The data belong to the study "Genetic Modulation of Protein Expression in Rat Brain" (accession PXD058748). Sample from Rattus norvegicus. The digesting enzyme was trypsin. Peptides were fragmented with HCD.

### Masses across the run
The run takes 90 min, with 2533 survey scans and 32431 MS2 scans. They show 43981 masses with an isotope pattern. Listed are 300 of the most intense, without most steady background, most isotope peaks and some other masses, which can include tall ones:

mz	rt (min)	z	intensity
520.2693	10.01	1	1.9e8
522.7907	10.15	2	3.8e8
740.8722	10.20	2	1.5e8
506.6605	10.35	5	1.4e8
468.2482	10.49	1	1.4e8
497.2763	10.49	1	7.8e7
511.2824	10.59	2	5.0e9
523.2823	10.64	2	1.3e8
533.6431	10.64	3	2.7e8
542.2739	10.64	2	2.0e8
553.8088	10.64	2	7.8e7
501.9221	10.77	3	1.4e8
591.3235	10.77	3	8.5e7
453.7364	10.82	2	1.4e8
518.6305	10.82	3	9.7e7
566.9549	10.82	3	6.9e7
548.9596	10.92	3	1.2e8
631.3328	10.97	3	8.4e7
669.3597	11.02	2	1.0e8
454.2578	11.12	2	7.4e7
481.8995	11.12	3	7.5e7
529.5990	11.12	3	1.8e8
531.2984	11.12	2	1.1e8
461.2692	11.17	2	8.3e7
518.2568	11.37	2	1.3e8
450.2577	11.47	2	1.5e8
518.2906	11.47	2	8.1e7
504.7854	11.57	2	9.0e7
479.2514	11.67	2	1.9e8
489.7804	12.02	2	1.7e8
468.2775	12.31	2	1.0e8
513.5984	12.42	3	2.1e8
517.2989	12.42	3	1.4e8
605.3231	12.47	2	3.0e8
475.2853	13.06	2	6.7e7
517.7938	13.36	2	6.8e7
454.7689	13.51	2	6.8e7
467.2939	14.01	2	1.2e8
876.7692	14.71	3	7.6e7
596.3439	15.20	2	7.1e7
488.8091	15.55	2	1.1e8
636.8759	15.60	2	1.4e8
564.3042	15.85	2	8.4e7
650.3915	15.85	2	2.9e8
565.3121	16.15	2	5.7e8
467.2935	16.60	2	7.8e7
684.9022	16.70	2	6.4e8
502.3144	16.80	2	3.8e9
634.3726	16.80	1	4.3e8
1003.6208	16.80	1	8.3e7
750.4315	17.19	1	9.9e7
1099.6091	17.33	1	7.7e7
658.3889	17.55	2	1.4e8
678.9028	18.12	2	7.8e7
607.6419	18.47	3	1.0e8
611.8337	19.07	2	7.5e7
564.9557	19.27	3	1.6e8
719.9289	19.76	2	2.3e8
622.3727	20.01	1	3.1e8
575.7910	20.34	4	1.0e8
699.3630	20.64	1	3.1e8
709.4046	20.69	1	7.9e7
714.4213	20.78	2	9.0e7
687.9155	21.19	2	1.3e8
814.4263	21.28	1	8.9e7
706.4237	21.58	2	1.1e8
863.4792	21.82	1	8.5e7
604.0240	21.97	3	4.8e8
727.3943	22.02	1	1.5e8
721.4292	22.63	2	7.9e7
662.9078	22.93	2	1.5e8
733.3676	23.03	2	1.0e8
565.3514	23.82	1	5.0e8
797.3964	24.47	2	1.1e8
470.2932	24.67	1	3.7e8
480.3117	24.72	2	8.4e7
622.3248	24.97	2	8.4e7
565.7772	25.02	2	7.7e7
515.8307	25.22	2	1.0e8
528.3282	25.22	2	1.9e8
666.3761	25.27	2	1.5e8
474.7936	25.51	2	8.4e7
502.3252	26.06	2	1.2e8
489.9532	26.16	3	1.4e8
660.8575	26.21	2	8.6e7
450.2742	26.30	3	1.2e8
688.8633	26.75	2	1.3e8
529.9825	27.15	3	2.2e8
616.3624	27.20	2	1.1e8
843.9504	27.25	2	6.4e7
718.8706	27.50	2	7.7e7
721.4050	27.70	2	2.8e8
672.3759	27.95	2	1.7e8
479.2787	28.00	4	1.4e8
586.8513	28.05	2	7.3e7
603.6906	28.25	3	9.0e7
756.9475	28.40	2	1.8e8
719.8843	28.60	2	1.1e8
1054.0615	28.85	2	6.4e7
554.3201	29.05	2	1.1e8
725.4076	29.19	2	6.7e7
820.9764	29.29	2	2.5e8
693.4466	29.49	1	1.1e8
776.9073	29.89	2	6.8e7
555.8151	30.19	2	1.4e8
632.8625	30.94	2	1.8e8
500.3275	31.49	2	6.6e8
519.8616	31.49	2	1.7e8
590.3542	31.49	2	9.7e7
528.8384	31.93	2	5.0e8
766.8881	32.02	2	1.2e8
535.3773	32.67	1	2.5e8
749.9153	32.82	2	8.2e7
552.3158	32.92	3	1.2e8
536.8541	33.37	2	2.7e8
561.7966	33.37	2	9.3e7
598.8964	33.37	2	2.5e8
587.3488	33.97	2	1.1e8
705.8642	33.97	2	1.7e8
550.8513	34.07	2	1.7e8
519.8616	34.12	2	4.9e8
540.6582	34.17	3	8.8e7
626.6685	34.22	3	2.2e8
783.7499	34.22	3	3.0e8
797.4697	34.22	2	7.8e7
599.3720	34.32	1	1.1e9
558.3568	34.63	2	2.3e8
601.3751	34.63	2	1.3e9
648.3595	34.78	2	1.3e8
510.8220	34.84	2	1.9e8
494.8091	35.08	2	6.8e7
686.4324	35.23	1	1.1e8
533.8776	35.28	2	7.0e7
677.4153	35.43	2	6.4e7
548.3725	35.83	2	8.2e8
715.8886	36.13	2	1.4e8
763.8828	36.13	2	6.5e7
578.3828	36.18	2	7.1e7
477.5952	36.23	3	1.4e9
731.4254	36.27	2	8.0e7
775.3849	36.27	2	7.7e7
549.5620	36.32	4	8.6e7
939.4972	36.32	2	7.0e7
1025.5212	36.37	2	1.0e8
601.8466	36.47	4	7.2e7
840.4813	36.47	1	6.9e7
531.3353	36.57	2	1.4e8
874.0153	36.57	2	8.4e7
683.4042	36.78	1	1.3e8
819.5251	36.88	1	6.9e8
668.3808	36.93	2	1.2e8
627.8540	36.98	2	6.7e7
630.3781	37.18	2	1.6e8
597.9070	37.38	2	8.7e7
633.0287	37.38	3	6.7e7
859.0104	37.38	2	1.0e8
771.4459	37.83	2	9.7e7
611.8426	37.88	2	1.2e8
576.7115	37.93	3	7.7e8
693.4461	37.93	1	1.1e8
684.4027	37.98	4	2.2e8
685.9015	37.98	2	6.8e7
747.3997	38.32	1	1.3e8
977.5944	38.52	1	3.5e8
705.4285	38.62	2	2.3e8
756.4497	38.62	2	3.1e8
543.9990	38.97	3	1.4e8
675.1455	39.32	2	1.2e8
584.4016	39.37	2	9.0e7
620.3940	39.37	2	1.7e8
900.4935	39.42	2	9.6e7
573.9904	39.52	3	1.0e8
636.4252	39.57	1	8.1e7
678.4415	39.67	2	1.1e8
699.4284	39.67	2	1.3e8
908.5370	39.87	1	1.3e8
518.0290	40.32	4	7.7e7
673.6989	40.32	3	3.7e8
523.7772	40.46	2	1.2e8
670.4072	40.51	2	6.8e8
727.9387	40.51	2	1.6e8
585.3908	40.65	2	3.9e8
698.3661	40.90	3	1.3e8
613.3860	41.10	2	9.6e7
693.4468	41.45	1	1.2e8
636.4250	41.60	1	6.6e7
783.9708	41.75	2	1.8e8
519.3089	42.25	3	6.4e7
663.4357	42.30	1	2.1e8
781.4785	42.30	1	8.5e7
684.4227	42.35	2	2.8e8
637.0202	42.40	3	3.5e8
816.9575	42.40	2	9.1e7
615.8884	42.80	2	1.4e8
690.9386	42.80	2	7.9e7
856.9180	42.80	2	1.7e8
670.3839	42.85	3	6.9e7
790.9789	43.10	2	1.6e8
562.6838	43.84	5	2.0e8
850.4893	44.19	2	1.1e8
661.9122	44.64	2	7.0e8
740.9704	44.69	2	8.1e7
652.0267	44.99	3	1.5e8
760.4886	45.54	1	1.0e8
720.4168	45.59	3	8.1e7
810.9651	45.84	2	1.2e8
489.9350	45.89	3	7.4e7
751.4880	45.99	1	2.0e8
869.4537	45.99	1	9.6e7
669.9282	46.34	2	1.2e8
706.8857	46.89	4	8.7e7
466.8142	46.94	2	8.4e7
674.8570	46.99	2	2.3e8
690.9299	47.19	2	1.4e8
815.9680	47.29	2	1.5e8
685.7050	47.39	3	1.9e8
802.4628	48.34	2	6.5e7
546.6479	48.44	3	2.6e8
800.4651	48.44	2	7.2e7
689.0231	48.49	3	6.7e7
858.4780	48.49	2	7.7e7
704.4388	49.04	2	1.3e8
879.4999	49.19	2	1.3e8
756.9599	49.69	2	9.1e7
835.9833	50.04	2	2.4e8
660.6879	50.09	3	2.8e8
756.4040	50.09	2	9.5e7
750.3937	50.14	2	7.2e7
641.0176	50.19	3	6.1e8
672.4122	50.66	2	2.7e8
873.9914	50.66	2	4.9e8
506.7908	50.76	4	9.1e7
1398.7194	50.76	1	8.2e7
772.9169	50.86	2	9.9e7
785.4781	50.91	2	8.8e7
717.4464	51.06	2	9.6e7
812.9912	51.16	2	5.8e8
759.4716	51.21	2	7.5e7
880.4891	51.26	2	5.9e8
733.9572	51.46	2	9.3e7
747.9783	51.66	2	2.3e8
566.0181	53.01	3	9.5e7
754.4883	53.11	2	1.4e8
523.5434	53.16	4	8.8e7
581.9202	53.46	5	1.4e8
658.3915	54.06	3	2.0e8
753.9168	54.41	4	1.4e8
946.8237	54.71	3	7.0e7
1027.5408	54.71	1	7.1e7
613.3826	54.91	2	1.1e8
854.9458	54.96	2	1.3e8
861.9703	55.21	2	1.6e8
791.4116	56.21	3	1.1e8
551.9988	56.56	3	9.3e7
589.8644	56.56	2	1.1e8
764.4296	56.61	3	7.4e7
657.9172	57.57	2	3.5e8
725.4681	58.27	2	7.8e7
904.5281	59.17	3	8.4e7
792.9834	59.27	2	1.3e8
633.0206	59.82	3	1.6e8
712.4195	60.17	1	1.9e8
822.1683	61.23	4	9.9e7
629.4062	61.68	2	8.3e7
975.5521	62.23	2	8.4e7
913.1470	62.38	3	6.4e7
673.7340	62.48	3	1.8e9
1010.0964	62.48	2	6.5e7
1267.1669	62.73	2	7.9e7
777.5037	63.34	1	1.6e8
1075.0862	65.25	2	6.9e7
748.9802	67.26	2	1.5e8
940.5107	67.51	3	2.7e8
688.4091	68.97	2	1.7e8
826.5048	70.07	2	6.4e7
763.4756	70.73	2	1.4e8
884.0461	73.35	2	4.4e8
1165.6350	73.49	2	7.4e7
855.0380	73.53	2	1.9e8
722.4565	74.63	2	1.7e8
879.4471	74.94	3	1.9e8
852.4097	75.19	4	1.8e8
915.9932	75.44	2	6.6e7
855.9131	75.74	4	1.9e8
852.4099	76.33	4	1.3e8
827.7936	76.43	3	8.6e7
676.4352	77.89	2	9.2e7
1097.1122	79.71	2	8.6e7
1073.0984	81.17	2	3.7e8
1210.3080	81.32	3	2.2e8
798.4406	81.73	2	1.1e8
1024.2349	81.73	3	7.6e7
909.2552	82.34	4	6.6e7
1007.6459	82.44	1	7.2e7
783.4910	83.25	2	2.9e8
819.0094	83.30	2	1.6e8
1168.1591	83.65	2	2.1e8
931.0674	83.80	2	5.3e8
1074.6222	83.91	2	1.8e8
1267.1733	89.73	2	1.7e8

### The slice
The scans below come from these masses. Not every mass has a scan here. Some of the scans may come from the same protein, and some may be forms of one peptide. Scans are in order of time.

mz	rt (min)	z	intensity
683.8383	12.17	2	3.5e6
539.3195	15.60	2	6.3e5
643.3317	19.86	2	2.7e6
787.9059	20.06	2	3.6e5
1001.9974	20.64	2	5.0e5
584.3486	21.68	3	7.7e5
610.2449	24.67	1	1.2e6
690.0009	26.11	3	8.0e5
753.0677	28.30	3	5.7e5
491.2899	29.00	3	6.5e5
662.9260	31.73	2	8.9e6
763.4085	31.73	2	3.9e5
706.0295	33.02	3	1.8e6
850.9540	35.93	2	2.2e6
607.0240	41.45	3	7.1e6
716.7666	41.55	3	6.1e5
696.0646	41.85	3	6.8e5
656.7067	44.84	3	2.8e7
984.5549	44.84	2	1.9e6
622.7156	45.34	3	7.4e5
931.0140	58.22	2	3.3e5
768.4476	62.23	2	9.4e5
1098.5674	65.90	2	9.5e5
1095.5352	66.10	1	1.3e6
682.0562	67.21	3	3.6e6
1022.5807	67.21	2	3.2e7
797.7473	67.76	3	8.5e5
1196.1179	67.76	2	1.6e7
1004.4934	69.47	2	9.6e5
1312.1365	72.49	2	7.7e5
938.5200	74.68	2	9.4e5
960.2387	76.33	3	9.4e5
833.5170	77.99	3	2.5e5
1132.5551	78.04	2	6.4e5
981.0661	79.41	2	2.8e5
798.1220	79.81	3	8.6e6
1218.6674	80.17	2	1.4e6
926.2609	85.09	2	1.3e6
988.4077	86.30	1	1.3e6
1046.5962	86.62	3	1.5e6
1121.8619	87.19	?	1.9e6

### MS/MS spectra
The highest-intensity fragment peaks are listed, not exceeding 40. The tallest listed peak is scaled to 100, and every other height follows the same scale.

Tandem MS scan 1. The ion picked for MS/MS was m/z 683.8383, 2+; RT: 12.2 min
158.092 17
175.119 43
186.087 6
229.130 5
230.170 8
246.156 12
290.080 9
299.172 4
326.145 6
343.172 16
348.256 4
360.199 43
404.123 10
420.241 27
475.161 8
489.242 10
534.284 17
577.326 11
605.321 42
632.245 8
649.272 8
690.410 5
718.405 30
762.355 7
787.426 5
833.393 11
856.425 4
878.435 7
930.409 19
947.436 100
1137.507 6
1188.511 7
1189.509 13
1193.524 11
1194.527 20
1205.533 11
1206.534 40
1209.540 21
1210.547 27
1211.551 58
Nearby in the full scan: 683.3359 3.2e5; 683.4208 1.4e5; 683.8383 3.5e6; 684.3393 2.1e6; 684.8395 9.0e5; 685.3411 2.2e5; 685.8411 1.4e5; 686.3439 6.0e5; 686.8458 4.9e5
Assignments:
175.119,y1 +R
246.156,y2 +A
360.199,y3 +N
489.242,y4 +E
649.272,y5 +C[Carbamidomethyl]
762.355,y6 +L
833.393,y7 +A
947.436,y8 +N
420.241,b1 +[TMTpro]-D
534.284,b2 +N
605.321,b3 +A
718.405,b4 +L
878.435,b5 +C[Carbamidomethyl]
158.092,y1-NH3
229.130,y2-NH3
343.172,y3-NH3
632.245,y5-NH3
930.409,y8-NH3
577.326,a3
690.410,a4
186.087,int(NA)
290.080,int(C[Carbamidomethyl]E)
299.172,int(NAL)
404.123,int(C[Carbamidomethyl]EN)
475.161,int(C[Carbamidomethyl]ENA)
Candidates:
#1 [TMTpro]-DNALC[Carbamidomethyl]ENAR - 99%

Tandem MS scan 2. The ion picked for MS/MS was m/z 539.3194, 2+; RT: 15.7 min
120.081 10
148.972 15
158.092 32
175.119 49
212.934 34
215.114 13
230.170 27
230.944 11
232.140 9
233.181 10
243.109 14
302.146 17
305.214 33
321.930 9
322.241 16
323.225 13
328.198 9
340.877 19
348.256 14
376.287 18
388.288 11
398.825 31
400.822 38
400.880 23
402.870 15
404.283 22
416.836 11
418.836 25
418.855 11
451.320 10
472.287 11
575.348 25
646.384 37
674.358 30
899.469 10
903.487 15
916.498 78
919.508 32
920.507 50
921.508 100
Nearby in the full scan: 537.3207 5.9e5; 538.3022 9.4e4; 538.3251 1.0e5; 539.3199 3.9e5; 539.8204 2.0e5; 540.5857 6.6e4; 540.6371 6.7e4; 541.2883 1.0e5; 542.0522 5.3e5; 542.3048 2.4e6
Assignments:
175.119,y1 +R
232.140,y2 +G
674.358,y8
404.283,b1 +[TMTpro]-V
575.348,b4 +GGG
646.384,b5 +A
158.092,y1-NH3
215.114,y2-NH3
302.146,y3-NH3
376.287,a1
243.109,int(GGGA)
305.214,whole tag
Candidates:
#1 [TMTpro]-VGGGALSGR - 99%

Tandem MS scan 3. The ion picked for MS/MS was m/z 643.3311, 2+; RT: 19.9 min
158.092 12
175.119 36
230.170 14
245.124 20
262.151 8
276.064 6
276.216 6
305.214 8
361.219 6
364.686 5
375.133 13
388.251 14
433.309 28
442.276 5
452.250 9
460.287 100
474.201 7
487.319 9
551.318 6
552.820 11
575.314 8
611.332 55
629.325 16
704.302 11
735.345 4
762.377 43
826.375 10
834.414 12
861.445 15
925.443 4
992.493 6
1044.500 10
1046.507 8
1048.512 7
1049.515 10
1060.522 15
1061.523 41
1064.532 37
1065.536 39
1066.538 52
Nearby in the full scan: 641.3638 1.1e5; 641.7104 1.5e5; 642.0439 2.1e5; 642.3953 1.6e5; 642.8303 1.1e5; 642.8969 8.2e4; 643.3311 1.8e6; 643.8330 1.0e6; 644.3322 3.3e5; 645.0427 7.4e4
Assignments:
175.119,y1 +R
262.151,y2 +S
361.219,y3 +V
460.287,y4 +V
575.314,y5 +D
735.345,y6 +C[Carbamidomethyl]
834.414,y7 +V
452.250,b1 +[TMTpro]-M[Oxidation]
551.318,b2 +V
826.375,b4 +C[Carbamidomethyl]D
925.443,b5 +V
158.092,y1-NH3
245.124,y2-NH3
442.276,y4-H2O
487.319,b2-CH4SO
762.377,b4-CH4SO
861.445,b5-CH4SO
611.332,precursor-CH4SO++
375.133,int(VC[Carbamidomethyl]D)
474.201,int(VC[Carbamidomethyl]DV)
305.214,whole tag
Candidates:
#1 [TMTpro]-M[Oxidation]VC[Carbamidomethyl]DVVSR - 99%

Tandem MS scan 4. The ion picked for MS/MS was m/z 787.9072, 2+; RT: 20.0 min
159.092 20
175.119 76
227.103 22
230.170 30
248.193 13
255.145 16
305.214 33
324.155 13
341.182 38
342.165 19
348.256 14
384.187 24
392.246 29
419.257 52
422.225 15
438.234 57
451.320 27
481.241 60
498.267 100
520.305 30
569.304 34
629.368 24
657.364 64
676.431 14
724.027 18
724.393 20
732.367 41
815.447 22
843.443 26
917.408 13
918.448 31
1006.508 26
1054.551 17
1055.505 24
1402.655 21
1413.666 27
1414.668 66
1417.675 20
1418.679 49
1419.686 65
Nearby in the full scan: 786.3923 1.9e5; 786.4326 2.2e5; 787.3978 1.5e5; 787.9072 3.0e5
Assignments:
175.119,y1 +R
498.267,y4 +PPE
569.304,y5 +A
732.367,y6 +Y
918.448,y7 +W
1055.505,y8 +H
419.257,b1 +[TMTpro]-N
520.305,b2 +T
657.364,b3 +H
843.443,b4 +W
1006.508,b5 +Y
384.187,y3-NH3
481.241,y4-NH3
629.368,a3
815.447,a4
227.103,int(PE)
324.155,int(PPE)
159.092,Imm-W
305.214,whole tag
Candidates:
#1 [TMTpro]-NTHWYAPPER - 99%

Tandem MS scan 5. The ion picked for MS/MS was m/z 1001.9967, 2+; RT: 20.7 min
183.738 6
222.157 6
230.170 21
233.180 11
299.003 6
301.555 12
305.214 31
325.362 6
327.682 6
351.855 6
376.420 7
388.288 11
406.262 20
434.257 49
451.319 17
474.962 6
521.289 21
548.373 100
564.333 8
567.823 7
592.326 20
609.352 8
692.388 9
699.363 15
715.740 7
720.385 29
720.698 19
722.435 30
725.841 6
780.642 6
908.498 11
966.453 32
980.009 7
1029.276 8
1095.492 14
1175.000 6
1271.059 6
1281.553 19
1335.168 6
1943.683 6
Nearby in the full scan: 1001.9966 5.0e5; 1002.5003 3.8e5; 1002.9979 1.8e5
Assignments:
451.319,y1 +K[TMTpro]
548.373,y2 +P
722.435,y4 +SS
908.498,y6 +AD
434.257,b1 +[TMTpro]-E
521.289,b2 +S
592.326,b3 +A
720.385,b4 +Q
966.453,b6 +MD
1095.492,b7 +E
1281.553,b9 +AD
406.262,a1
564.333,a3
692.388,a4
305.214,whole tag
Candidates:
#1 [TMTpro]-ESAQMDEADSSPK[TMTpro] - 99%

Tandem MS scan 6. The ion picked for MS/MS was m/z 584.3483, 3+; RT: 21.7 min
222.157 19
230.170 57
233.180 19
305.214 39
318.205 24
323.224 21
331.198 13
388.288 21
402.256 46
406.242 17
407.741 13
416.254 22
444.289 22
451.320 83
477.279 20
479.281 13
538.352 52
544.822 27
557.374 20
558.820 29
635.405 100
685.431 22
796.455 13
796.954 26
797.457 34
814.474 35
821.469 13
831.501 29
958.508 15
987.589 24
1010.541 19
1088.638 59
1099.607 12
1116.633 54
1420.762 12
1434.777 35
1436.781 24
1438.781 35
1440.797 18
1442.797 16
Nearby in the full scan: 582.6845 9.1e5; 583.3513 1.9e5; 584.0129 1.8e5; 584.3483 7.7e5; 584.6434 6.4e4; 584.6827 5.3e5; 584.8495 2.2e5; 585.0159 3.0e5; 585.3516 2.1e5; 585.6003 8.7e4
Assignments:
451.320,y1 +K[TMTpro]
538.352,y2 +S
635.405,y3 +P
318.205,y3++
821.469,y5 +GE
831.501,b4
416.254,b4++
987.589,b6 +VG
1116.633,b7 +E
558.820,b7++
557.374,b2-NH3
685.431,b3-NH3
814.474,b4-NH3
407.741,b4-NH3++
1099.607,b7-NH3
1088.638,a7
305.214,whole tag
Candidates:
#1 [TMTpro]-RIQEVGEPSK[TMTpro] - 99%

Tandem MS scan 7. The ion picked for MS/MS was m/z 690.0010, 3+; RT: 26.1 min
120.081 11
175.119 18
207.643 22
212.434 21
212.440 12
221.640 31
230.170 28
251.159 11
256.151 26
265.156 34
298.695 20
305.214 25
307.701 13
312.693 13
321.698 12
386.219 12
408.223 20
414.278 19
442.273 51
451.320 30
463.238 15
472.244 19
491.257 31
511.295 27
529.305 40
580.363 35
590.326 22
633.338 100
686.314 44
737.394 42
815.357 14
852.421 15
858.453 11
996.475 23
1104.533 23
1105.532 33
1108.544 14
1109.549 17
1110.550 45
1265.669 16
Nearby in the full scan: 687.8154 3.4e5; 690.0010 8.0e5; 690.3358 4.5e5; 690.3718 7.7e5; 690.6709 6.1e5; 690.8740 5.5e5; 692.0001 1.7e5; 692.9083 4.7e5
Assignments:
175.119,y1 +R
491.257,y4 +TNT
590.326,y5 +V
737.394,y6 +F
852.421,y7 +D
996.475,y9 +GS
442.273,b1 +[TMTpro]-H
221.640,b1++
529.305,b2 +S
265.156,b2++
321.698,b3++ +L
386.219,b4++ +E
472.244,b6++ +GD
511.295,b2-H2O
256.151,b2-H2O++
312.693,b3-H2O++
463.238,b6-H2O++
414.278,a1
120.081,Imm-F
305.214,whole tag
Candidates:
#1 [TMTpro]-HSLEGDEGSDFVTNTR - 99%

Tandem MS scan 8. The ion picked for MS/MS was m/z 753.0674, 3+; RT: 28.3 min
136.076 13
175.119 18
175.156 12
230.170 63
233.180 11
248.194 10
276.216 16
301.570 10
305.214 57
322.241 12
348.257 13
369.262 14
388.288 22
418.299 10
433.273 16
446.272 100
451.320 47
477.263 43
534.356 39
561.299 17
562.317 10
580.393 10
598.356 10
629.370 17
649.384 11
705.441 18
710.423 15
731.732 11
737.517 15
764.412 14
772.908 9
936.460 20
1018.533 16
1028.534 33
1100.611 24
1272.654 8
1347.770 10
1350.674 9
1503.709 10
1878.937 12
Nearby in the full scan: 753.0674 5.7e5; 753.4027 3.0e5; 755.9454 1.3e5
Assignments:
451.320,y1 +K[TMTpro]
598.356,y2 +M[Oxidation]
737.517,b1 +[TMTpro]-K[TMTpro]
369.262,b1++
629.370,b5++
772.908,b8++ +GDD
534.356,y2-CH4SO
649.384,y3-CH4SO
764.412,y4-CH4SO
936.460,y6-CH4SO
731.732,precursor-CH4SO+++
136.076,Imm-Y
305.214,whole tag
Candidates:
#1 [TMTpro]-K[TMTpro]IYEDGDDDM[Oxidation]K[TMTpro] - 99%

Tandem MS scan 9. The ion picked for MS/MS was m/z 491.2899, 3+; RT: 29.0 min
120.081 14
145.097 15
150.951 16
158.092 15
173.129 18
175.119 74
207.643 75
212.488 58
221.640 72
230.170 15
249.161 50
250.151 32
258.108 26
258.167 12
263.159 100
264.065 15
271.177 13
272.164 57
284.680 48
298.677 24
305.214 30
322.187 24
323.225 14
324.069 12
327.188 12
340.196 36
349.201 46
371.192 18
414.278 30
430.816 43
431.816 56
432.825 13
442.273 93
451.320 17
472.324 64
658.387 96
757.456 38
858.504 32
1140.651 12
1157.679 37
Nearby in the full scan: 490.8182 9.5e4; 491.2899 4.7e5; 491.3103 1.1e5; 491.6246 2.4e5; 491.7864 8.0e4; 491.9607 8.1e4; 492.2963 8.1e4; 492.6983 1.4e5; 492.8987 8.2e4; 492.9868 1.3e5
Assignments:
175.119,y1 +R
472.324,y4 +ALL
658.387,y6 +GE
757.456,y7 +V
858.504,y8 +T
442.273,b1 +[TMTpro]-H
221.640,b1++
272.164,b2++ +T
158.092,y1-NH3
271.177,y2-NH3
263.159,b2-H2O++
298.677,b3-H2O++
349.201,b4-H2O++
414.278,a1
258.108,int(GEA)
371.192,int(GEAL)
305.214,whole tag
Candidates:
#1 [TMTpro]-HTATVGEALLR - 99%

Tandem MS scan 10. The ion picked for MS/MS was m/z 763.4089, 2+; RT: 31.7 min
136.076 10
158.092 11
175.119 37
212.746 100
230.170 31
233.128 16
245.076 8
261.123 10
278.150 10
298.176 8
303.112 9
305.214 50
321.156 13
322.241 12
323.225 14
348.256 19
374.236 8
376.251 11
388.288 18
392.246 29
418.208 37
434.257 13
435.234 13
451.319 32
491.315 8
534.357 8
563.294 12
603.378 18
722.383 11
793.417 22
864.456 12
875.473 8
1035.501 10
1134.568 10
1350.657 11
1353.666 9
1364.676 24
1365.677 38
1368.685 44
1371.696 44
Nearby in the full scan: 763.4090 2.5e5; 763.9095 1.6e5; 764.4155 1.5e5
Assignments:
175.119,y1 +R
435.234,y3 +PY
563.294,y5 +GA
875.473,y9
1035.501,y10 +C[Carbamidomethyl]
1134.568,y11 +V
392.246,b1 +[TMTpro]-S
491.315,b2 +V
722.383,b4 +C[Carbamidomethyl]A
793.417,b5 +A
864.456,b6 +A
158.092,y1-NH3
321.156,y2-NH3
418.208,y3-NH3
303.112,int(C[Carbamidomethyl]AA)
136.076,Imm-Y
305.214,whole tag
Candidates:
#1 [TMTpro]-SVC[Carbamidomethyl]AAAVGAPYR - 99%

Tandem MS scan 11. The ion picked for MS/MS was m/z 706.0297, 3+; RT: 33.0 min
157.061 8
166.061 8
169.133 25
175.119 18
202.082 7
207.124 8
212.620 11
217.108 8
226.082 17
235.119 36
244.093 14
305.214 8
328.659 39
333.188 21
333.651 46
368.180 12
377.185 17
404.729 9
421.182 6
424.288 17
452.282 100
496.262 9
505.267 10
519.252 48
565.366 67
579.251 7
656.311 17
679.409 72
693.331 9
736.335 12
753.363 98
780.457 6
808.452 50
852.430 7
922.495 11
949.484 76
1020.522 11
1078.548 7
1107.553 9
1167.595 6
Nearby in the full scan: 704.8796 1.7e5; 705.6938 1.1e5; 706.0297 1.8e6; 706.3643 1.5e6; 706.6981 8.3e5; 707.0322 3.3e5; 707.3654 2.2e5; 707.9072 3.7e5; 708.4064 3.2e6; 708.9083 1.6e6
Assignments:
175.119,y1 +R
333.188,y3 +SA
519.252,y5 +GE
656.311,y6 +H
328.659,y6++
753.363,y7 +P
377.185,y7++
852.430,y8 +V
949.484,y9 +P
1020.522,y10 +A
1107.553,y11 +S
452.282,b1 +[TMTpro]-F
565.366,b2 +L
679.409,b3 +N
808.452,b4 +E
922.495,b5 +N
1167.595,b8 +SSA
736.335,y7-NH3
368.180,y7-H2O++
1078.548,b7-H2O
424.288,a1
780.457,a4
202.082,int(NS)
207.124,int(PH-CO)
226.082,int(NE-H2O)
235.119,int(PH)
244.093,int(NE)
421.182,int(PHGE)
579.251,int(PHGESA)
305.214,whole tag
Candidates:
#1 [TMTpro]-FLNENSSAPVPHGESAR - 99%

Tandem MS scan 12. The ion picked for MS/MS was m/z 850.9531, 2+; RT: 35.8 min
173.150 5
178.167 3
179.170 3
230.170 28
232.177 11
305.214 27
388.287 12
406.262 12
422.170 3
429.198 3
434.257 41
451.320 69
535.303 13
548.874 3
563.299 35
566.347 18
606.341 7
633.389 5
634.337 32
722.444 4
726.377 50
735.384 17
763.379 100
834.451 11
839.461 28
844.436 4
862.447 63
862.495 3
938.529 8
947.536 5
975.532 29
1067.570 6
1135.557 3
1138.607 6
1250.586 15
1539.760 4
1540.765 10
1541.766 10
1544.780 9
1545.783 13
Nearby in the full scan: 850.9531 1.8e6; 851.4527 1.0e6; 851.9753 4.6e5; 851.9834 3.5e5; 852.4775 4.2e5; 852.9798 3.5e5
Assignments:
451.320,y1 +K[TMTpro]
566.347,y2 +D
726.377,y3 +C[Carbamidomethyl]
839.461,y4 +I
938.529,y5 +V
1067.570,y6 +E
1138.607,y7 +A
434.257,b1 +[TMTpro]-E
563.299,b2 +E
634.337,b3 +A
763.379,b4 +E
862.447,b5 +V
975.532,b6 +I
1135.557,b7 +C[Carbamidomethyl]
1250.586,b8 +D
844.436,b5-H2O
406.262,a1
535.303,a2
606.341,a3
735.384,a4
834.451,a5
947.536,a6
429.198,int(EAEV)
305.214,whole tag
Candidates:
#1 [TMTpro]-EEAEVIC[Carbamidomethyl]DK[TMTpro] - 99%

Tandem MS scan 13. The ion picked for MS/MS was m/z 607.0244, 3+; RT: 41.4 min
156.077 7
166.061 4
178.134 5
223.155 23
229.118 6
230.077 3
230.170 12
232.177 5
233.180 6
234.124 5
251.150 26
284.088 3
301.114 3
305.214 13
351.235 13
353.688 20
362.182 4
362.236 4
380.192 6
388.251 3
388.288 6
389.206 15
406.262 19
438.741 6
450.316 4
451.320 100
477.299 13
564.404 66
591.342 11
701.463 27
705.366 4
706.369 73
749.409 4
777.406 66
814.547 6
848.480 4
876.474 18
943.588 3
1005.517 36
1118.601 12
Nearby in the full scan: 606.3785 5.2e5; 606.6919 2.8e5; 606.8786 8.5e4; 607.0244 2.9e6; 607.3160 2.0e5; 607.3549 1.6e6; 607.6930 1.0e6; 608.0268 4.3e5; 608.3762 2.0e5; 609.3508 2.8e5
Assignments:
451.320,y1 +K[TMTpro]
564.404,y2 +I
701.463,y3 +H
351.235,y3++
814.547,y4 +L
943.588,y5 +E
406.262,b1 +[TMTpro]-T
477.299,b2 +A
591.342,b3 +N
706.369,b4 +D
777.406,b5 +A
876.474,b6 +V
1005.517,b7 +E
1118.601,b8 +L
749.409,a5
848.480,a6
223.155,int(LH-CO)
229.118,int(VE)
230.077,int(ND)
251.150,int(LH)
301.114,int(AND)
362.182,int(ELH-H2O)
380.192,int(ELH)
305.214,whole tag
Candidates:
#1 [TMTpro]-TANDAVELHIK[TMTpro] - 99%

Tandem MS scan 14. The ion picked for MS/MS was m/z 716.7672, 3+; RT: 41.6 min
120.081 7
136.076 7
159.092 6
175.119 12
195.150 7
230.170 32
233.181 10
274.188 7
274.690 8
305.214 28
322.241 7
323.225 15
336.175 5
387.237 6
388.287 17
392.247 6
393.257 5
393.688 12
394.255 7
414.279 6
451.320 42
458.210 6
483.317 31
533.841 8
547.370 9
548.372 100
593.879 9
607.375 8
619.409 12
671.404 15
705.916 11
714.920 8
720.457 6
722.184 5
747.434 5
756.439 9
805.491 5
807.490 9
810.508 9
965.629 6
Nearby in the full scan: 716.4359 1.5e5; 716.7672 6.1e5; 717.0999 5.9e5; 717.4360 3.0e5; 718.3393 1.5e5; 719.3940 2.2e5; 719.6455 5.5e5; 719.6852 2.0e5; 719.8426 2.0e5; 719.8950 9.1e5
Assignments:
451.320,y1 +K[TMTpro]
548.372,y2 +P
274.690,y2++
619.409,y3 +A
720.457,y4 +T
807.490,y5 +S
965.629,b3 +[TMTpro]-K[TMTpro]LD
483.317,b3++
533.841,b4++ +T
607.375,b5++ +F
671.404,b6++ +Q
714.920,b7++ +S
705.916,b7-H2O++
756.439,b8-H2O++
120.081,Imm-F
305.214,whole tag
Candidates:
#1 [TMTpro]-K[TMTpro]LDTFQSTAPK[TMTpro] - 99%

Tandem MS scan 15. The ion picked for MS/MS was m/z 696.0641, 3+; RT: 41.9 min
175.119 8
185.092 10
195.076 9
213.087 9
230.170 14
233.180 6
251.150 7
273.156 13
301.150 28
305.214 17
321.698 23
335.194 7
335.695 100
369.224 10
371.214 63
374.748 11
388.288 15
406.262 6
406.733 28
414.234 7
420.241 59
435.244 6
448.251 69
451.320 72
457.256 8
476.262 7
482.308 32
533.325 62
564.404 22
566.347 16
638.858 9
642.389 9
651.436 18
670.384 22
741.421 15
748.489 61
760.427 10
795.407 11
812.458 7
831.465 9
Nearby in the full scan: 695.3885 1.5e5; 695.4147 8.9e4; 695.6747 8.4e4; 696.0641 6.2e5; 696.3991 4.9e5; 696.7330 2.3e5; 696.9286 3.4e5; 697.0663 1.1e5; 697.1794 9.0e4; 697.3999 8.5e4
Assignments:
451.320,y1 +K[TMTpro]
564.404,y2 +L
651.436,y3 +S
748.489,y4 +P
374.748,y4++
420.241,b1 +[TMTpro]-D
533.325,b2 +L
670.384,b3 +H
335.695,b3++
741.421,b4 +A
371.214,b4++
812.458,b5 +A
406.733,b5++
457.256,b6++ +T
448.251,b6-H2O++
642.389,a3
185.092,int(PS)
213.087,int(PD)
251.150,int(LH)
305.214,whole tag
Candidates:
#1 [TMTpro]-DLHAATVNPDPSLK[TMTpro] - 99%

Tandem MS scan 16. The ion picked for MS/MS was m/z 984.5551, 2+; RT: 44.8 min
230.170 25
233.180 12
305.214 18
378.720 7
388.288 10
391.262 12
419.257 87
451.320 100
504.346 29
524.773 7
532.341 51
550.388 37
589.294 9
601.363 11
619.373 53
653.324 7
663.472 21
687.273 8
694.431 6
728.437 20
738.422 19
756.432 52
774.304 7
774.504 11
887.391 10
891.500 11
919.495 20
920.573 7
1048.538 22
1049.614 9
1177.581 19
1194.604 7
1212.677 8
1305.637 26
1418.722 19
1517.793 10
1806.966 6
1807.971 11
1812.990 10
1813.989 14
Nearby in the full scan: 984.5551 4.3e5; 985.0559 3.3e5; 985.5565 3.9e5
Assignments:
451.320,y1 +K[TMTpro]
550.388,y2 +V
663.472,y3 +L
920.573,y5 +EQ
1049.614,y6 +E
1212.677,y7 +Y
419.257,b1 +[TMTpro]-N
532.341,b2 +I
619.373,b3 +S
756.432,b4 +H
919.495,b5 +Y
1048.538,b6 +E
524.773,b6++
1177.581,b7 +E
589.294,b7++
1305.637,b8 +Q
653.324,b8++
1418.722,b9 +L
1517.793,b10 +V
774.504,y4-NH3
601.363,b3-H2O
738.422,b4-H2O
391.262,a1
504.346,a2
728.437,a4
891.500,a5
305.214,whole tag
Candidates:
#1 [TMTpro]-NISHYEEQLVK[TMTpro] - 99%

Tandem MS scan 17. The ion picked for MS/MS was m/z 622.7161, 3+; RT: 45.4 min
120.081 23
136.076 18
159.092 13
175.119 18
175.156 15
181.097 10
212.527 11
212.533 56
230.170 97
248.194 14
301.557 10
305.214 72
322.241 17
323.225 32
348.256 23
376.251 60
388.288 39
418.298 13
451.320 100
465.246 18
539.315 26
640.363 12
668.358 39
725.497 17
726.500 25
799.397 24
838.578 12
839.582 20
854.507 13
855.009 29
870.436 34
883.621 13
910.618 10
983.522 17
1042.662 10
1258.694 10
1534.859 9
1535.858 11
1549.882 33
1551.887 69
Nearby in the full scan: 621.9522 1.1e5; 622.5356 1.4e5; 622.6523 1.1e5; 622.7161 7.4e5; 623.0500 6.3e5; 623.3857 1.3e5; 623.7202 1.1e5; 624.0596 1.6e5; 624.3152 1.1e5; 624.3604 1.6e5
Assignments:
451.320,y1 +K[TMTpro]
883.621,y2 +K[TMTpro]
376.251,b1 +[TMTpro]-A
539.315,b2 +Y
668.358,b3 +E
799.397,b4 +M
870.436,b5 +A
983.522,b6 +L
348.256,a1
640.363,a3
136.076,Imm-Y
305.214,whole tag
Candidates:
#1 [TMTpro]-AYEMALK[TMTpro]K[TMTpro] - 99%

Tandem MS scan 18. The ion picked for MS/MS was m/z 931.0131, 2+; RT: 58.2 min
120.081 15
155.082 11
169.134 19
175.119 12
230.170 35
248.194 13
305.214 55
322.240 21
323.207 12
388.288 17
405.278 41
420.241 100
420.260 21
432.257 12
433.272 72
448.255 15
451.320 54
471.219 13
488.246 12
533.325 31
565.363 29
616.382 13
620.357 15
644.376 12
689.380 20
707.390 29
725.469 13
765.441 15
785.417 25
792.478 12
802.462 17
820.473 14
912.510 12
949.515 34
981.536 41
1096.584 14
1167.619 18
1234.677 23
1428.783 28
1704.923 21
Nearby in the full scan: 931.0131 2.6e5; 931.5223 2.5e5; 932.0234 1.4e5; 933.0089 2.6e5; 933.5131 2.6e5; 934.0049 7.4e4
Assignments:
451.320,y1 +K[TMTpro]
565.363,y2 +N
765.441,y4 +AE
912.510,y5 +F
420.241,b1 +[TMTpro]-D
533.325,b2 +I
620.357,b3 +S
707.390,b4 +S
820.473,b5 +L
949.515,b6 +E
1096.584,b7 +F
1167.619,b8 +A
689.380,b4-H2O
802.462,b5-H2O
792.478,a5
120.081,Imm-F
305.214,whole tag
Candidates:
#1 [TMTpro]-DISSLEFAENK[TMTpro] - 99%

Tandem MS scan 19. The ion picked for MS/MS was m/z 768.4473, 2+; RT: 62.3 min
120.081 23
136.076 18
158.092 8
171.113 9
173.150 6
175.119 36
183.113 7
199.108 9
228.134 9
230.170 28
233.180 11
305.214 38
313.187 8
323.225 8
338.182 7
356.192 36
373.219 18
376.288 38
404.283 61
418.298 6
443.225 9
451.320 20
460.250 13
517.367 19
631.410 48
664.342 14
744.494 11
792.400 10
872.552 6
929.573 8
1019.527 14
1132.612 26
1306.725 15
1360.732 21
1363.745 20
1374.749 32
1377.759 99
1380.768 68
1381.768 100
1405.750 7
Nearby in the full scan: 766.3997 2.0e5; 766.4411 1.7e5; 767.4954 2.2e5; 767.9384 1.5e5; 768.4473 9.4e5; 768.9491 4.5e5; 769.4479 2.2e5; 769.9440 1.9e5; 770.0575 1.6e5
Assignments:
175.119,y1 +R
373.219,y3 +PT
460.250,y4 +S
664.342,y6 +GF
792.400,y7 +Q
1019.527,y9 +NI
1132.612,y10 +L
404.283,b1 +[TMTpro]-V
517.367,b2 +L
631.410,b3 +N
744.494,b4 +I
872.552,b5 +Q
929.573,b6 +G
158.092,y1-NH3
356.192,y3-NH3
443.225,y4-NH3
376.288,a1
171.113,int(PT-CO)
199.108,int(PT)
228.134,int(LN)
120.081,Imm-F
305.214,whole tag
Candidates:
#1 [TMTpro]-VLNIQGFSPTR - 99%

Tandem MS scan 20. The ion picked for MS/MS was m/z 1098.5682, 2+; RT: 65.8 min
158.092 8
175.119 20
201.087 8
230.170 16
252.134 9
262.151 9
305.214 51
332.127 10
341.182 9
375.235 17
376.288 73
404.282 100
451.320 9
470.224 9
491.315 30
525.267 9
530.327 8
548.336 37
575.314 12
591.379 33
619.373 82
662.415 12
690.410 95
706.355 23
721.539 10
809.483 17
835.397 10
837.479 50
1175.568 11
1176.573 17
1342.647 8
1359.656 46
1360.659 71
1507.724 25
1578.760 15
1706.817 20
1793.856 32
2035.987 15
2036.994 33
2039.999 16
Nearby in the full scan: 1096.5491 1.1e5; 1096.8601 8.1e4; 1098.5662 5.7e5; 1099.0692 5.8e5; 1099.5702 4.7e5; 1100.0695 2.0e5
Assignments:
175.119,y1 +R
262.151,y2 +S
375.235,y3 +I
575.314,y5 +AE
706.355,y6 +M
835.397,y7 +E
1175.568,y11
1359.656,y13 +PS
404.282,b1 +[TMTpro]-V
491.315,b2 +S
548.336,b3 +G
619.373,b4 +A
690.410,b5 +A
837.479,b6 +F
158.092,y1-NH3
530.327,b3-H2O
376.288,a1
591.379,a4
662.415,a5
809.483,a6
201.087,int(AE)
332.127,int(AEM)
341.182,int(PTAA)
470.224,int(PTAAE)
525.267,int(PSPTAA)
305.214,whole tag
1360.659,y13 M+1
Candidates:
#1 [TMTpro]-VSGAAFPSPTAAEMAEISR - 99%

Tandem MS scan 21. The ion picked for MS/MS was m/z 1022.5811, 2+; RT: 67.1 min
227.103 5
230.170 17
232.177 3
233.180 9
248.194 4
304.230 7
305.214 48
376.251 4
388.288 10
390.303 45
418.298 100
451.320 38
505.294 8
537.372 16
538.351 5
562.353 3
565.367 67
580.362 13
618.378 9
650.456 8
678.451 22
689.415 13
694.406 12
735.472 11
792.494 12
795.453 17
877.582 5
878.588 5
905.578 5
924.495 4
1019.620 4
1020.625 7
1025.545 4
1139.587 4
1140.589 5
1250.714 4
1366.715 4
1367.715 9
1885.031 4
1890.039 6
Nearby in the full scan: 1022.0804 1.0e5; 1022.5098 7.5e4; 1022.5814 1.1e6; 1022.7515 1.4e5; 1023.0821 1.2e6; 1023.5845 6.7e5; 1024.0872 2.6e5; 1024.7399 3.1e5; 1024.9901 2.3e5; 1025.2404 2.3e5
Assignments:
451.320,y1 +K[TMTpro]
580.362,y2 +E
694.406,y3 +N
795.453,y4 +T
924.495,y5 +E
1025.545,y6 +T
1139.587,y7 +N
1366.715,y10 +GGL
418.298,b1 +[TMTpro]-L
565.367,b2 +F
678.451,b3 +I
735.472,b4 +G
792.494,b5 +G
905.578,b6 +L
1019.620,b7 +N
562.353,y2-H2O
390.303,a1
537.372,a2
650.456,a3
877.582,a6
305.214,whole tag
878.588,a6 M+1
1140.589,y7 M+1
Candidates:
#1 [TMTpro]-LFIGGLNTETNEK[TMTpro] - 99%

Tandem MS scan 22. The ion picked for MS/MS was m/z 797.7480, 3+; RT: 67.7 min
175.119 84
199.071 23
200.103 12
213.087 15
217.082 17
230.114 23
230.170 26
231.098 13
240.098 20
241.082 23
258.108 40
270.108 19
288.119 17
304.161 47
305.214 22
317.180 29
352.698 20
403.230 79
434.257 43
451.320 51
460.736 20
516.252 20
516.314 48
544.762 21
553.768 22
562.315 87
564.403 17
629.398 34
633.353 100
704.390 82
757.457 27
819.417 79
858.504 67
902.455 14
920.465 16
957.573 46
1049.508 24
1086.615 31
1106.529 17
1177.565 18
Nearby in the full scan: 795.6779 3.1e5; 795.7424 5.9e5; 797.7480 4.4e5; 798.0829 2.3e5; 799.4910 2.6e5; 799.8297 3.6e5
Assignments:
175.119,y1 +R
304.161,y2 +E
403.230,y3 +V
516.314,y4 +L
629.398,y5 +L
757.457,y6 +Q
858.504,y7 +T
957.573,y8 +V
1086.615,y9 +E
434.257,b1 +[TMTpro]-E
562.315,b2 +Q
633.353,b3 +A
704.390,b4 +A
819.417,b5 +D
920.465,b6 +T
1049.508,b7 +E
1106.529,b8 +G
1177.565,b9 +A
902.455,b6-H2O
199.071,int(DT-H2O)
200.103,int(QA)
213.087,int(TE-H2O)
217.082,int(DT)
230.114,int(TQ)
231.098,int(TE)
240.098,int(QE-H2O)
258.108,int(QE)
270.108,int(ADT-H2O)
288.119,int(ADT)
305.214,whole tag
Candidates:
#1 [TMTpro]-EQAADTEGAQEVTQLLVER - 99%

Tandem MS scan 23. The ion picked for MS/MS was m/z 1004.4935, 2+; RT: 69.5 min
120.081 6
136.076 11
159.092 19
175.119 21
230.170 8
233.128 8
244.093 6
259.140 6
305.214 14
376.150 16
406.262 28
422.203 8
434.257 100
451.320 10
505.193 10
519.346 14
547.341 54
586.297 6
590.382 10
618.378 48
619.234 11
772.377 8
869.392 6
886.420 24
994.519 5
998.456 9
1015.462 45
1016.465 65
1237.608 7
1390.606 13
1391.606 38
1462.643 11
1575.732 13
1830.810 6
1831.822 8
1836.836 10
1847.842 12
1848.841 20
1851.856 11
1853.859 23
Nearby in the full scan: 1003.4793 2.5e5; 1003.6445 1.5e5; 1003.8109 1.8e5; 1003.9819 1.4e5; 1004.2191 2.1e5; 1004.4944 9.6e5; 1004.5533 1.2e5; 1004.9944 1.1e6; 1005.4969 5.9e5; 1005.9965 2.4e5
Assignments:
175.119,y1 +R
586.297,y4 +FYT
772.377,y5 +W
886.420,y6 +N
1015.462,y7 +E
1390.606,y10 +PYD
434.257,b1 +[TMTpro]-E
547.341,b2 +L
618.378,b3 +A
259.140,y2-NH3
422.203,y3-NH3
869.392,y6-NH3
406.262,a1
519.346,a2
590.382,a3
244.093,int(EN)
376.150,int(PYD)
505.193,int(PYDE)
619.234,int(PYDEN)
120.081,Imm-F
136.076,Imm-Y
159.092,Imm-W
305.214,whole tag
Candidates:
#1 [TMTpro]-ELAPYDENWFYTR - 99%

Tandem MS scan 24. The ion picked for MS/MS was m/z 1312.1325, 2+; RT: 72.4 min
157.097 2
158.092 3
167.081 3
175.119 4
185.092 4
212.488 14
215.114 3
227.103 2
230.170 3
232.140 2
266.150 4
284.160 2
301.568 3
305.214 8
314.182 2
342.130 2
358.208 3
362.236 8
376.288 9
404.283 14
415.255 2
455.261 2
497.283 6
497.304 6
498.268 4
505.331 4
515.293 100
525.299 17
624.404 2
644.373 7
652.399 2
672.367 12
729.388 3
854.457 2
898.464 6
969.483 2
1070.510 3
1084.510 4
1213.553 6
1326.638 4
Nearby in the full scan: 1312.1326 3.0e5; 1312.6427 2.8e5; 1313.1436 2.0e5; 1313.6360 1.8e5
Assignments:
175.119,y1 +R
232.140,y2 +G
515.293,y5 +PSV
729.388,y7 +VD
1070.510,y10 +PED
404.283,b1 +[TMTpro]-V
505.331,b2 +T
652.399,b3 +F
854.457,b5 +SD
969.483,b6 +D
1084.510,b7 +D
1213.553,b8 +E
1326.638,b9 +I
158.092,y1-NH3
215.114,y2-NH3
314.182,y3-NH3
497.283,y5-H2O
498.268,y5-NH3
376.288,a1
624.404,a3
157.097,int(VG)
167.081,int(PS-H2O)
185.092,int(PS)
227.103,int(PE)
266.150,int(PSV-H2O)
284.160,int(PSV)
342.130,int(PED)
305.214,whole tag
Candidates:
#1 [TMTpro]-VTFSDDDEIINPEDVDPSVGR - 99%

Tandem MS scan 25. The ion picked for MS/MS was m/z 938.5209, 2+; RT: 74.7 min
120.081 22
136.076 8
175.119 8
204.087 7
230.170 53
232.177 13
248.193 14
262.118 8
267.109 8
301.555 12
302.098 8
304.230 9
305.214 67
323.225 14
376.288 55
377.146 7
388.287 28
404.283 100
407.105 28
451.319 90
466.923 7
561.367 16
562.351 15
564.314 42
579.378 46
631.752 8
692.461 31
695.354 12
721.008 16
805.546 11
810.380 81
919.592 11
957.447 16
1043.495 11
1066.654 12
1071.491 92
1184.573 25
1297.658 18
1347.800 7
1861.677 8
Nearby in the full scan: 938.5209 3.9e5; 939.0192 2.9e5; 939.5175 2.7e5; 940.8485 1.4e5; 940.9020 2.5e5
Assignments:
451.319,y1 +K[TMTpro]
579.378,y2 +Q
692.461,y3 +I
805.546,y4 +I
919.592,y5 +N
1066.654,y6 +F
404.283,b1 +[TMTpro]-V
564.314,b2 +C[Carbamidomethyl]
695.354,b3 +M
810.380,b4 +D
957.447,b5 +F
1071.491,b6 +N
1184.573,b7 +I
1297.658,b8 +I
561.367,y2-H2O
562.351,y2-NH3
376.288,a1
1043.495,a6
262.118,int(FN)
377.146,int(DFN)
407.105,int(C[Carbamidomethyl]MD)
120.081,Imm-F
305.214,whole tag
Candidates:
#1 [TMTpro]-VC[Carbamidomethyl]MDFNIIQK[TMTpro] - 99%

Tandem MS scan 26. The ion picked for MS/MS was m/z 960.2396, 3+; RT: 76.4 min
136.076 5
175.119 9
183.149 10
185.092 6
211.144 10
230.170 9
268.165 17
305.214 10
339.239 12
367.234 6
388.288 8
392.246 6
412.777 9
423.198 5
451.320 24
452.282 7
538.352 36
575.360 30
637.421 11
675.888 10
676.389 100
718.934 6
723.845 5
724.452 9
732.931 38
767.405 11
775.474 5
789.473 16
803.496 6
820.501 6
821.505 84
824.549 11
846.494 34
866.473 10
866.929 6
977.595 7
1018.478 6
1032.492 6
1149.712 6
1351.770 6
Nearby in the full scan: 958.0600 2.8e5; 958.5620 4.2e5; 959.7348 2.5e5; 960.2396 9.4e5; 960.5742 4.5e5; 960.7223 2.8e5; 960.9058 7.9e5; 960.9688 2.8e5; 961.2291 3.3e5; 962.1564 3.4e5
Assignments:
451.320,y1 +K[TMTpro]
538.352,y2 +S
637.421,y3 +V
724.452,y4 +S
821.505,y5 +P
977.595,y7 +GV
392.246,b1 +[TMTpro]-S
824.549,b2 +K[TMTpro]
412.777,b2++
1149.712,b5 +PLD
575.360,b5++
1351.770,b7 +SD
676.389,b7++
732.931,b8++ +I
789.473,b9++ +L
846.494,b10++ +N
803.496,y5-H2O
183.149,int(PL-CO)
185.092,int(PS)
211.144,int(PL)
268.165,int(PLG)
367.234,int(PLGV)
305.214,whole tag
Candidates:
#1 [TMTpro]-SK[TMTpro]PLDSDILNPLGVPSVSK[TMTpro] - 99%

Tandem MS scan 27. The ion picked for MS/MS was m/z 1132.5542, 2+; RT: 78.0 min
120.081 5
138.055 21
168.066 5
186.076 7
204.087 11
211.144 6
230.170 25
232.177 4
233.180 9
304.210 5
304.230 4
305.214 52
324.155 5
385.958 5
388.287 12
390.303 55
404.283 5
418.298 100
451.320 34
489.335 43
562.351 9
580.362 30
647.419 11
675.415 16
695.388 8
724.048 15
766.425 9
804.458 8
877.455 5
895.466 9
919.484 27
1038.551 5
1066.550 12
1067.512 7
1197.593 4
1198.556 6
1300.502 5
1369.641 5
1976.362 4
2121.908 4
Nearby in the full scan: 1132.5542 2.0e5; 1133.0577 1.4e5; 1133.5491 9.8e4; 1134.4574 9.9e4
Assignments:
451.320,y1 +K[TMTpro]
580.362,y2 +E
695.388,y3 +D
766.425,y4 +A
895.466,y5 +E
1067.512,y7 +GD
1198.556,y8 +M
418.298,b1 +[TMTpro]-I
489.335,b2 +A
675.415,b3 +W
804.458,b4 +E
919.484,b5 +D
1066.550,b6 +F
1197.593,b7 +M
1369.641,b9 +GD
562.351,y2-H2O
877.455,y5-H2O
390.303,a1
647.419,a3
1038.551,a6
120.081,Imm-F
305.214,whole tag
Candidates:
#1 [TMTpro]-IAWEDFMGDEADEK[TMTpro] - 99%

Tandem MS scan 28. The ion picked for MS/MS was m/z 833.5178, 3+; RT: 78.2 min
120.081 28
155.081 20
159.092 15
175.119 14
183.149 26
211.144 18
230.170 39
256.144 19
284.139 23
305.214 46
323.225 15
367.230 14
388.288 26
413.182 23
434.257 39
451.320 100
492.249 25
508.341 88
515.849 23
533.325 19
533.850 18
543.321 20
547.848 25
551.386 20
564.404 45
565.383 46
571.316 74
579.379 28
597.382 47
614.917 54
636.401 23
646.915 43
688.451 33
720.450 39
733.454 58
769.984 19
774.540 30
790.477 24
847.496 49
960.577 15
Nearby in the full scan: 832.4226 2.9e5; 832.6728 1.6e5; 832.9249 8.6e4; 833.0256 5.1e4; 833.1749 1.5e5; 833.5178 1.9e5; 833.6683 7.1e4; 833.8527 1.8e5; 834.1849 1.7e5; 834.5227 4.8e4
Assignments:
451.320,y1 +K[TMTpro]
508.341,y2 +G
579.379,y3 +A
636.401,y4 +G
733.454,y5 +P
367.230,y5++
790.477,y6 +G
847.496,y7 +G
960.577,y8 +L
547.848,b4++
597.382,b5++ +V
646.915,b6++ +V
720.450,b7++ +F
769.984,b8++ +V
155.081,int(GP)
183.149,int(PL-CO)
211.144,int(PL)
120.081,Imm-F
305.214,whole tag
Candidates:
#1 [TMTpro]-M[Oxidation]K[TMTpro]PLVVFVLGGPGAGK[TMTpro] - 99%

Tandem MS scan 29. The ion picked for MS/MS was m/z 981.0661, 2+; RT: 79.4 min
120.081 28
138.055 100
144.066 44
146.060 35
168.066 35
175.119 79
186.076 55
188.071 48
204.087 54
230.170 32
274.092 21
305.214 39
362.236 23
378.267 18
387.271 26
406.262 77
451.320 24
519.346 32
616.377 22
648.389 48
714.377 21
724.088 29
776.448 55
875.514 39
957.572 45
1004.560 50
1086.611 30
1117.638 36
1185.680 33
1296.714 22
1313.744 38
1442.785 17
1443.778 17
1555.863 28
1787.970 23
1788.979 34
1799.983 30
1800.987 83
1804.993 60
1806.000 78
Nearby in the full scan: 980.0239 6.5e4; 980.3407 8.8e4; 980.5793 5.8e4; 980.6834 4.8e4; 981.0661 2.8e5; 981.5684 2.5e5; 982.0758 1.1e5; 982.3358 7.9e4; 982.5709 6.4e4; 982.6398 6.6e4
Assignments:
175.119,y1 +R
387.271,y3 +VL
957.572,y8
1086.611,y9 +E
1185.680,y10 +V
1313.744,y11 +Q
1442.785,y12 +E
1555.863,y13 +L
406.262,b1 +[TMTpro]-T
519.346,b2 +L
648.389,b3 +E
776.448,b4 +Q
875.514,b5 +V
1004.560,b6 +E
1117.638,b7 +L
714.377,y6-NH3
1296.714,y11-NH3
378.267,a1
305.214,whole tag
1443.778,y12 M+1
Candidates:
#1 [TMTpro]-TLEQVELLNTEVLR - 99%

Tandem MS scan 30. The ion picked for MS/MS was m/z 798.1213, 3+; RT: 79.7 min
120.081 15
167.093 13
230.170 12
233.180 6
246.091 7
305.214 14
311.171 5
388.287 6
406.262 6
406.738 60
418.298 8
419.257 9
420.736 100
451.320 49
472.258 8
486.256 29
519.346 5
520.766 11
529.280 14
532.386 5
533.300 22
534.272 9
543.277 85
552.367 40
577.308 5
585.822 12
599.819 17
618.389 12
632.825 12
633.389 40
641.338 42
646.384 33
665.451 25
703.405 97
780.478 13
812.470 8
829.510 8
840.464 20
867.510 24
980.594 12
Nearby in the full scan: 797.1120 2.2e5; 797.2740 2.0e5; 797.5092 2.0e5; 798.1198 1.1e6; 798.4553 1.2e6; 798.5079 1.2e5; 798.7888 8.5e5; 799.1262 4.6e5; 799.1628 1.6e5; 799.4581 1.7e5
Assignments:
451.320,y1 +K[TMTpro]
552.367,y2 +T
665.451,y3 +L
780.478,y4 +D
867.510,y5 +S
980.594,y6 +L
419.257,b1 +[TMTpro]-N
533.300,b3 +GG
646.384,b4 +L
703.405,b5 +G
840.464,b6 +H
420.736,b6++
486.256,b7++ +M
543.277,b8++ +N
599.819,b9++ +I
534.272,b8-H2O++
641.338,b10-H2O++
618.389,a4
812.470,a6
246.091,int(MN)
305.214,whole tag
Candidates:
#1 [TMTpro]-NGGLGHMNITLLSDLTK[TMTpro] - 99%

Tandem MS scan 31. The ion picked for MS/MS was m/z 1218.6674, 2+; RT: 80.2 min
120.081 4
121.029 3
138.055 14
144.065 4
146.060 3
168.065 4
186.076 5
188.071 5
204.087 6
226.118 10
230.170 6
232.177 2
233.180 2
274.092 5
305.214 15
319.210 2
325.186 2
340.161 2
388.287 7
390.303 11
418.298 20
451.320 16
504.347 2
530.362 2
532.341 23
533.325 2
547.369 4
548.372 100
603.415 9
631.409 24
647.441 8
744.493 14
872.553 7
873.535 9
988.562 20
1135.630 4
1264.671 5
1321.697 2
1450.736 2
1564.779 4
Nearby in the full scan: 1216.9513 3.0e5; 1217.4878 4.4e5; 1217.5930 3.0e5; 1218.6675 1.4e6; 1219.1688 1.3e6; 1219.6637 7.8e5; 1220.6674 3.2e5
Assignments:
451.320,y1 +K[TMTpro]
548.372,y2 +P
647.441,y3 +V
872.553,y5 +PQ
418.298,b1 +[TMTpro]-I
532.341,b2 +N
631.409,b3 +V
744.493,b4 +L
873.535,b5 +E
988.562,b6 +D
1135.630,b7 +F
1264.671,b8 +E
1321.697,b9 +G
1450.736,b10 +E
1564.779,b11 +N
530.362,y2-H2O
390.303,a1
504.347,a2
603.415,a3
226.118,int(PQ)
325.186,int(PQV)
340.161,int(NPQ)
120.081,Imm-F
305.214,whole tag
Candidates:
#1 [TMTpro]-INVLEDFEGENPQVPK[TMTpro] - 99%

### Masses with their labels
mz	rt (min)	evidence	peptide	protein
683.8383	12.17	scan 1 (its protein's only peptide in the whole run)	[TMTpro]-DNALC[Carbamidomethyl]ENAR	Lgi1 (rests on one peptide)
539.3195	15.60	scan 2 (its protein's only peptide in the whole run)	[TMTpro]-VGGGALSGR	Adcy1 (rests on one peptide)
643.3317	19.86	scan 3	[TMTpro]-M[Oxidation]VC[Carbamidomethyl]DVVSR	Gnao1
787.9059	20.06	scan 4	[TMTpro]-NTHWYAPPER	Cldnd1
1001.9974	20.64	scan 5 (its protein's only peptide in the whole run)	[TMTpro]-ESAQMDEADSSPK[TMTpro]	Elac1 (rests on one peptide)
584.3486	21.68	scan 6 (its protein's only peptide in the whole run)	[TMTpro]-RIQEVGEPSK[TMTpro]	Sec62 (rests on one peptide)
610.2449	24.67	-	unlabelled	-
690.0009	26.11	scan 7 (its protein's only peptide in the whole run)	[TMTpro]-HSLEGDEGSDFVTNTR	Txlng (rests on one peptide)
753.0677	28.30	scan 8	[TMTpro]-K[TMTpro]IYEDGDDDM[Oxidation]K[TMTpro]	Cacybp
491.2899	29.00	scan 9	[TMTpro]-HTATVGEALLR	Golga4
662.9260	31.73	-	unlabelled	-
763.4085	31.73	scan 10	[TMTpro]-SVC[Carbamidomethyl]AAAVGAPYR	Golga4
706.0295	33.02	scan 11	[TMTpro]-FLNENSSAPVPHGESAR	Kidins220
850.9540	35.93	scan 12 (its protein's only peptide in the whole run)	[TMTpro]-EEAEVIC[Carbamidomethyl]DK[TMTpro]	Nanp (rests on one peptide)
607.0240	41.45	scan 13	[TMTpro]-TANDAVELHIK[TMTpro]	Ptgfrn
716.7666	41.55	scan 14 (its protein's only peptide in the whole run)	[TMTpro]-K[TMTpro]LDTFQSTAPK[TMTpro]	Ddx24 (rests on one peptide)
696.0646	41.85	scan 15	[TMTpro]-DLHAATVNPDPSLK[TMTpro]	Apbb2
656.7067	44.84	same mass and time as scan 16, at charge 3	[TMTpro]-NISHYEEQLVK[TMTpro]	Prkar2a
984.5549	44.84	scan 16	[TMTpro]-NISHYEEQLVK[TMTpro]	Prkar2a
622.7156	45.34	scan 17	[TMTpro]-AYEMALK[TMTpro]K[TMTpro]	GLTP
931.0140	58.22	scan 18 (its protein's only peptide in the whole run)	[TMTpro]-DISSLEFAENK[TMTpro]	Myo9a (rests on one peptide)
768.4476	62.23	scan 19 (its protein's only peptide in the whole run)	[TMTpro]-VLNIQGFSPTR	A1bg (rests on one peptide)
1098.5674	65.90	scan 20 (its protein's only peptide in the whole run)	[TMTpro]-VSGAAFPSPTAAEMAEISR	Mff (rests on one peptide)
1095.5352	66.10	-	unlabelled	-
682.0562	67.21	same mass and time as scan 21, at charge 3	[TMTpro]-LFIGGLNTETNEK[TMTpro]	Rbmx (or a close relative)
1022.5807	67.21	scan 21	[TMTpro]-LFIGGLNTETNEK[TMTpro]	Rbmx (or a close relative)
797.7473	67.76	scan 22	[TMTpro]-EQAADTEGAQEVTQLLVER	Ap3d1
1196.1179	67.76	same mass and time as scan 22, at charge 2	[TMTpro]-EQAADTEGAQEVTQLLVER	Ap3d1
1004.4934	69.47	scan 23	[TMTpro]-ELAPYDENWFYTR	Rps19
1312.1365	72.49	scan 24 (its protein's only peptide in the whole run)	[TMTpro]-VTFSDDDEIINPEDVDPSVGR	Ppp1r8 (rests on one peptide)
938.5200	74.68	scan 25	[TMTpro]-VC[Carbamidomethyl]MDFNIIQK[TMTpro]	Iars1
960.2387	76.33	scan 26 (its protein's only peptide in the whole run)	[TMTpro]-SK[TMTpro]PLDSDILNPLGVPSVSK[TMTpro]	Camlg (rests on one peptide)
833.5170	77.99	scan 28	[TMTpro]-M[Oxidation]K[TMTpro]PLVVFVLGGPGAGK[TMTpro]	Cmpk1
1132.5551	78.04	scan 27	[TMTpro]-IAWEDFMGDEADEK[TMTpro]	Cldnd1
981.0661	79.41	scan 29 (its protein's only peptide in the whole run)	[TMTpro]-TLEQVELLNTEVLR	Abca8 (rests on one peptide)
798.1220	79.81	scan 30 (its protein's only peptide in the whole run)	[TMTpro]-NGGLGHMNITLLSDLTK[TMTpro]	Prdx3 (rests on one peptide)
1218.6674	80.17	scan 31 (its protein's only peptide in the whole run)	[TMTpro]-INVLEDFEGENPQVPK[TMTpro]	Efna3 (rests on one peptide)
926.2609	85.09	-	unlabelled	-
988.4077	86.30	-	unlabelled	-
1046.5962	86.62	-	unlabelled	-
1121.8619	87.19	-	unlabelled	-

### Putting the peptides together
- Scans 4 and 27: 2 peptides of Claudin domain containing 1 (Cldnd1, G3V674). These scans cover residues 148-161 and 186-195 of its 352 residues.
- Scans 9 and 10: 2 peptides of Golgin subfamily A member 4 (Golga4, Q5U4E6). These scans cover residues 1297-1307 and 2177-2188 of its 2259 residues.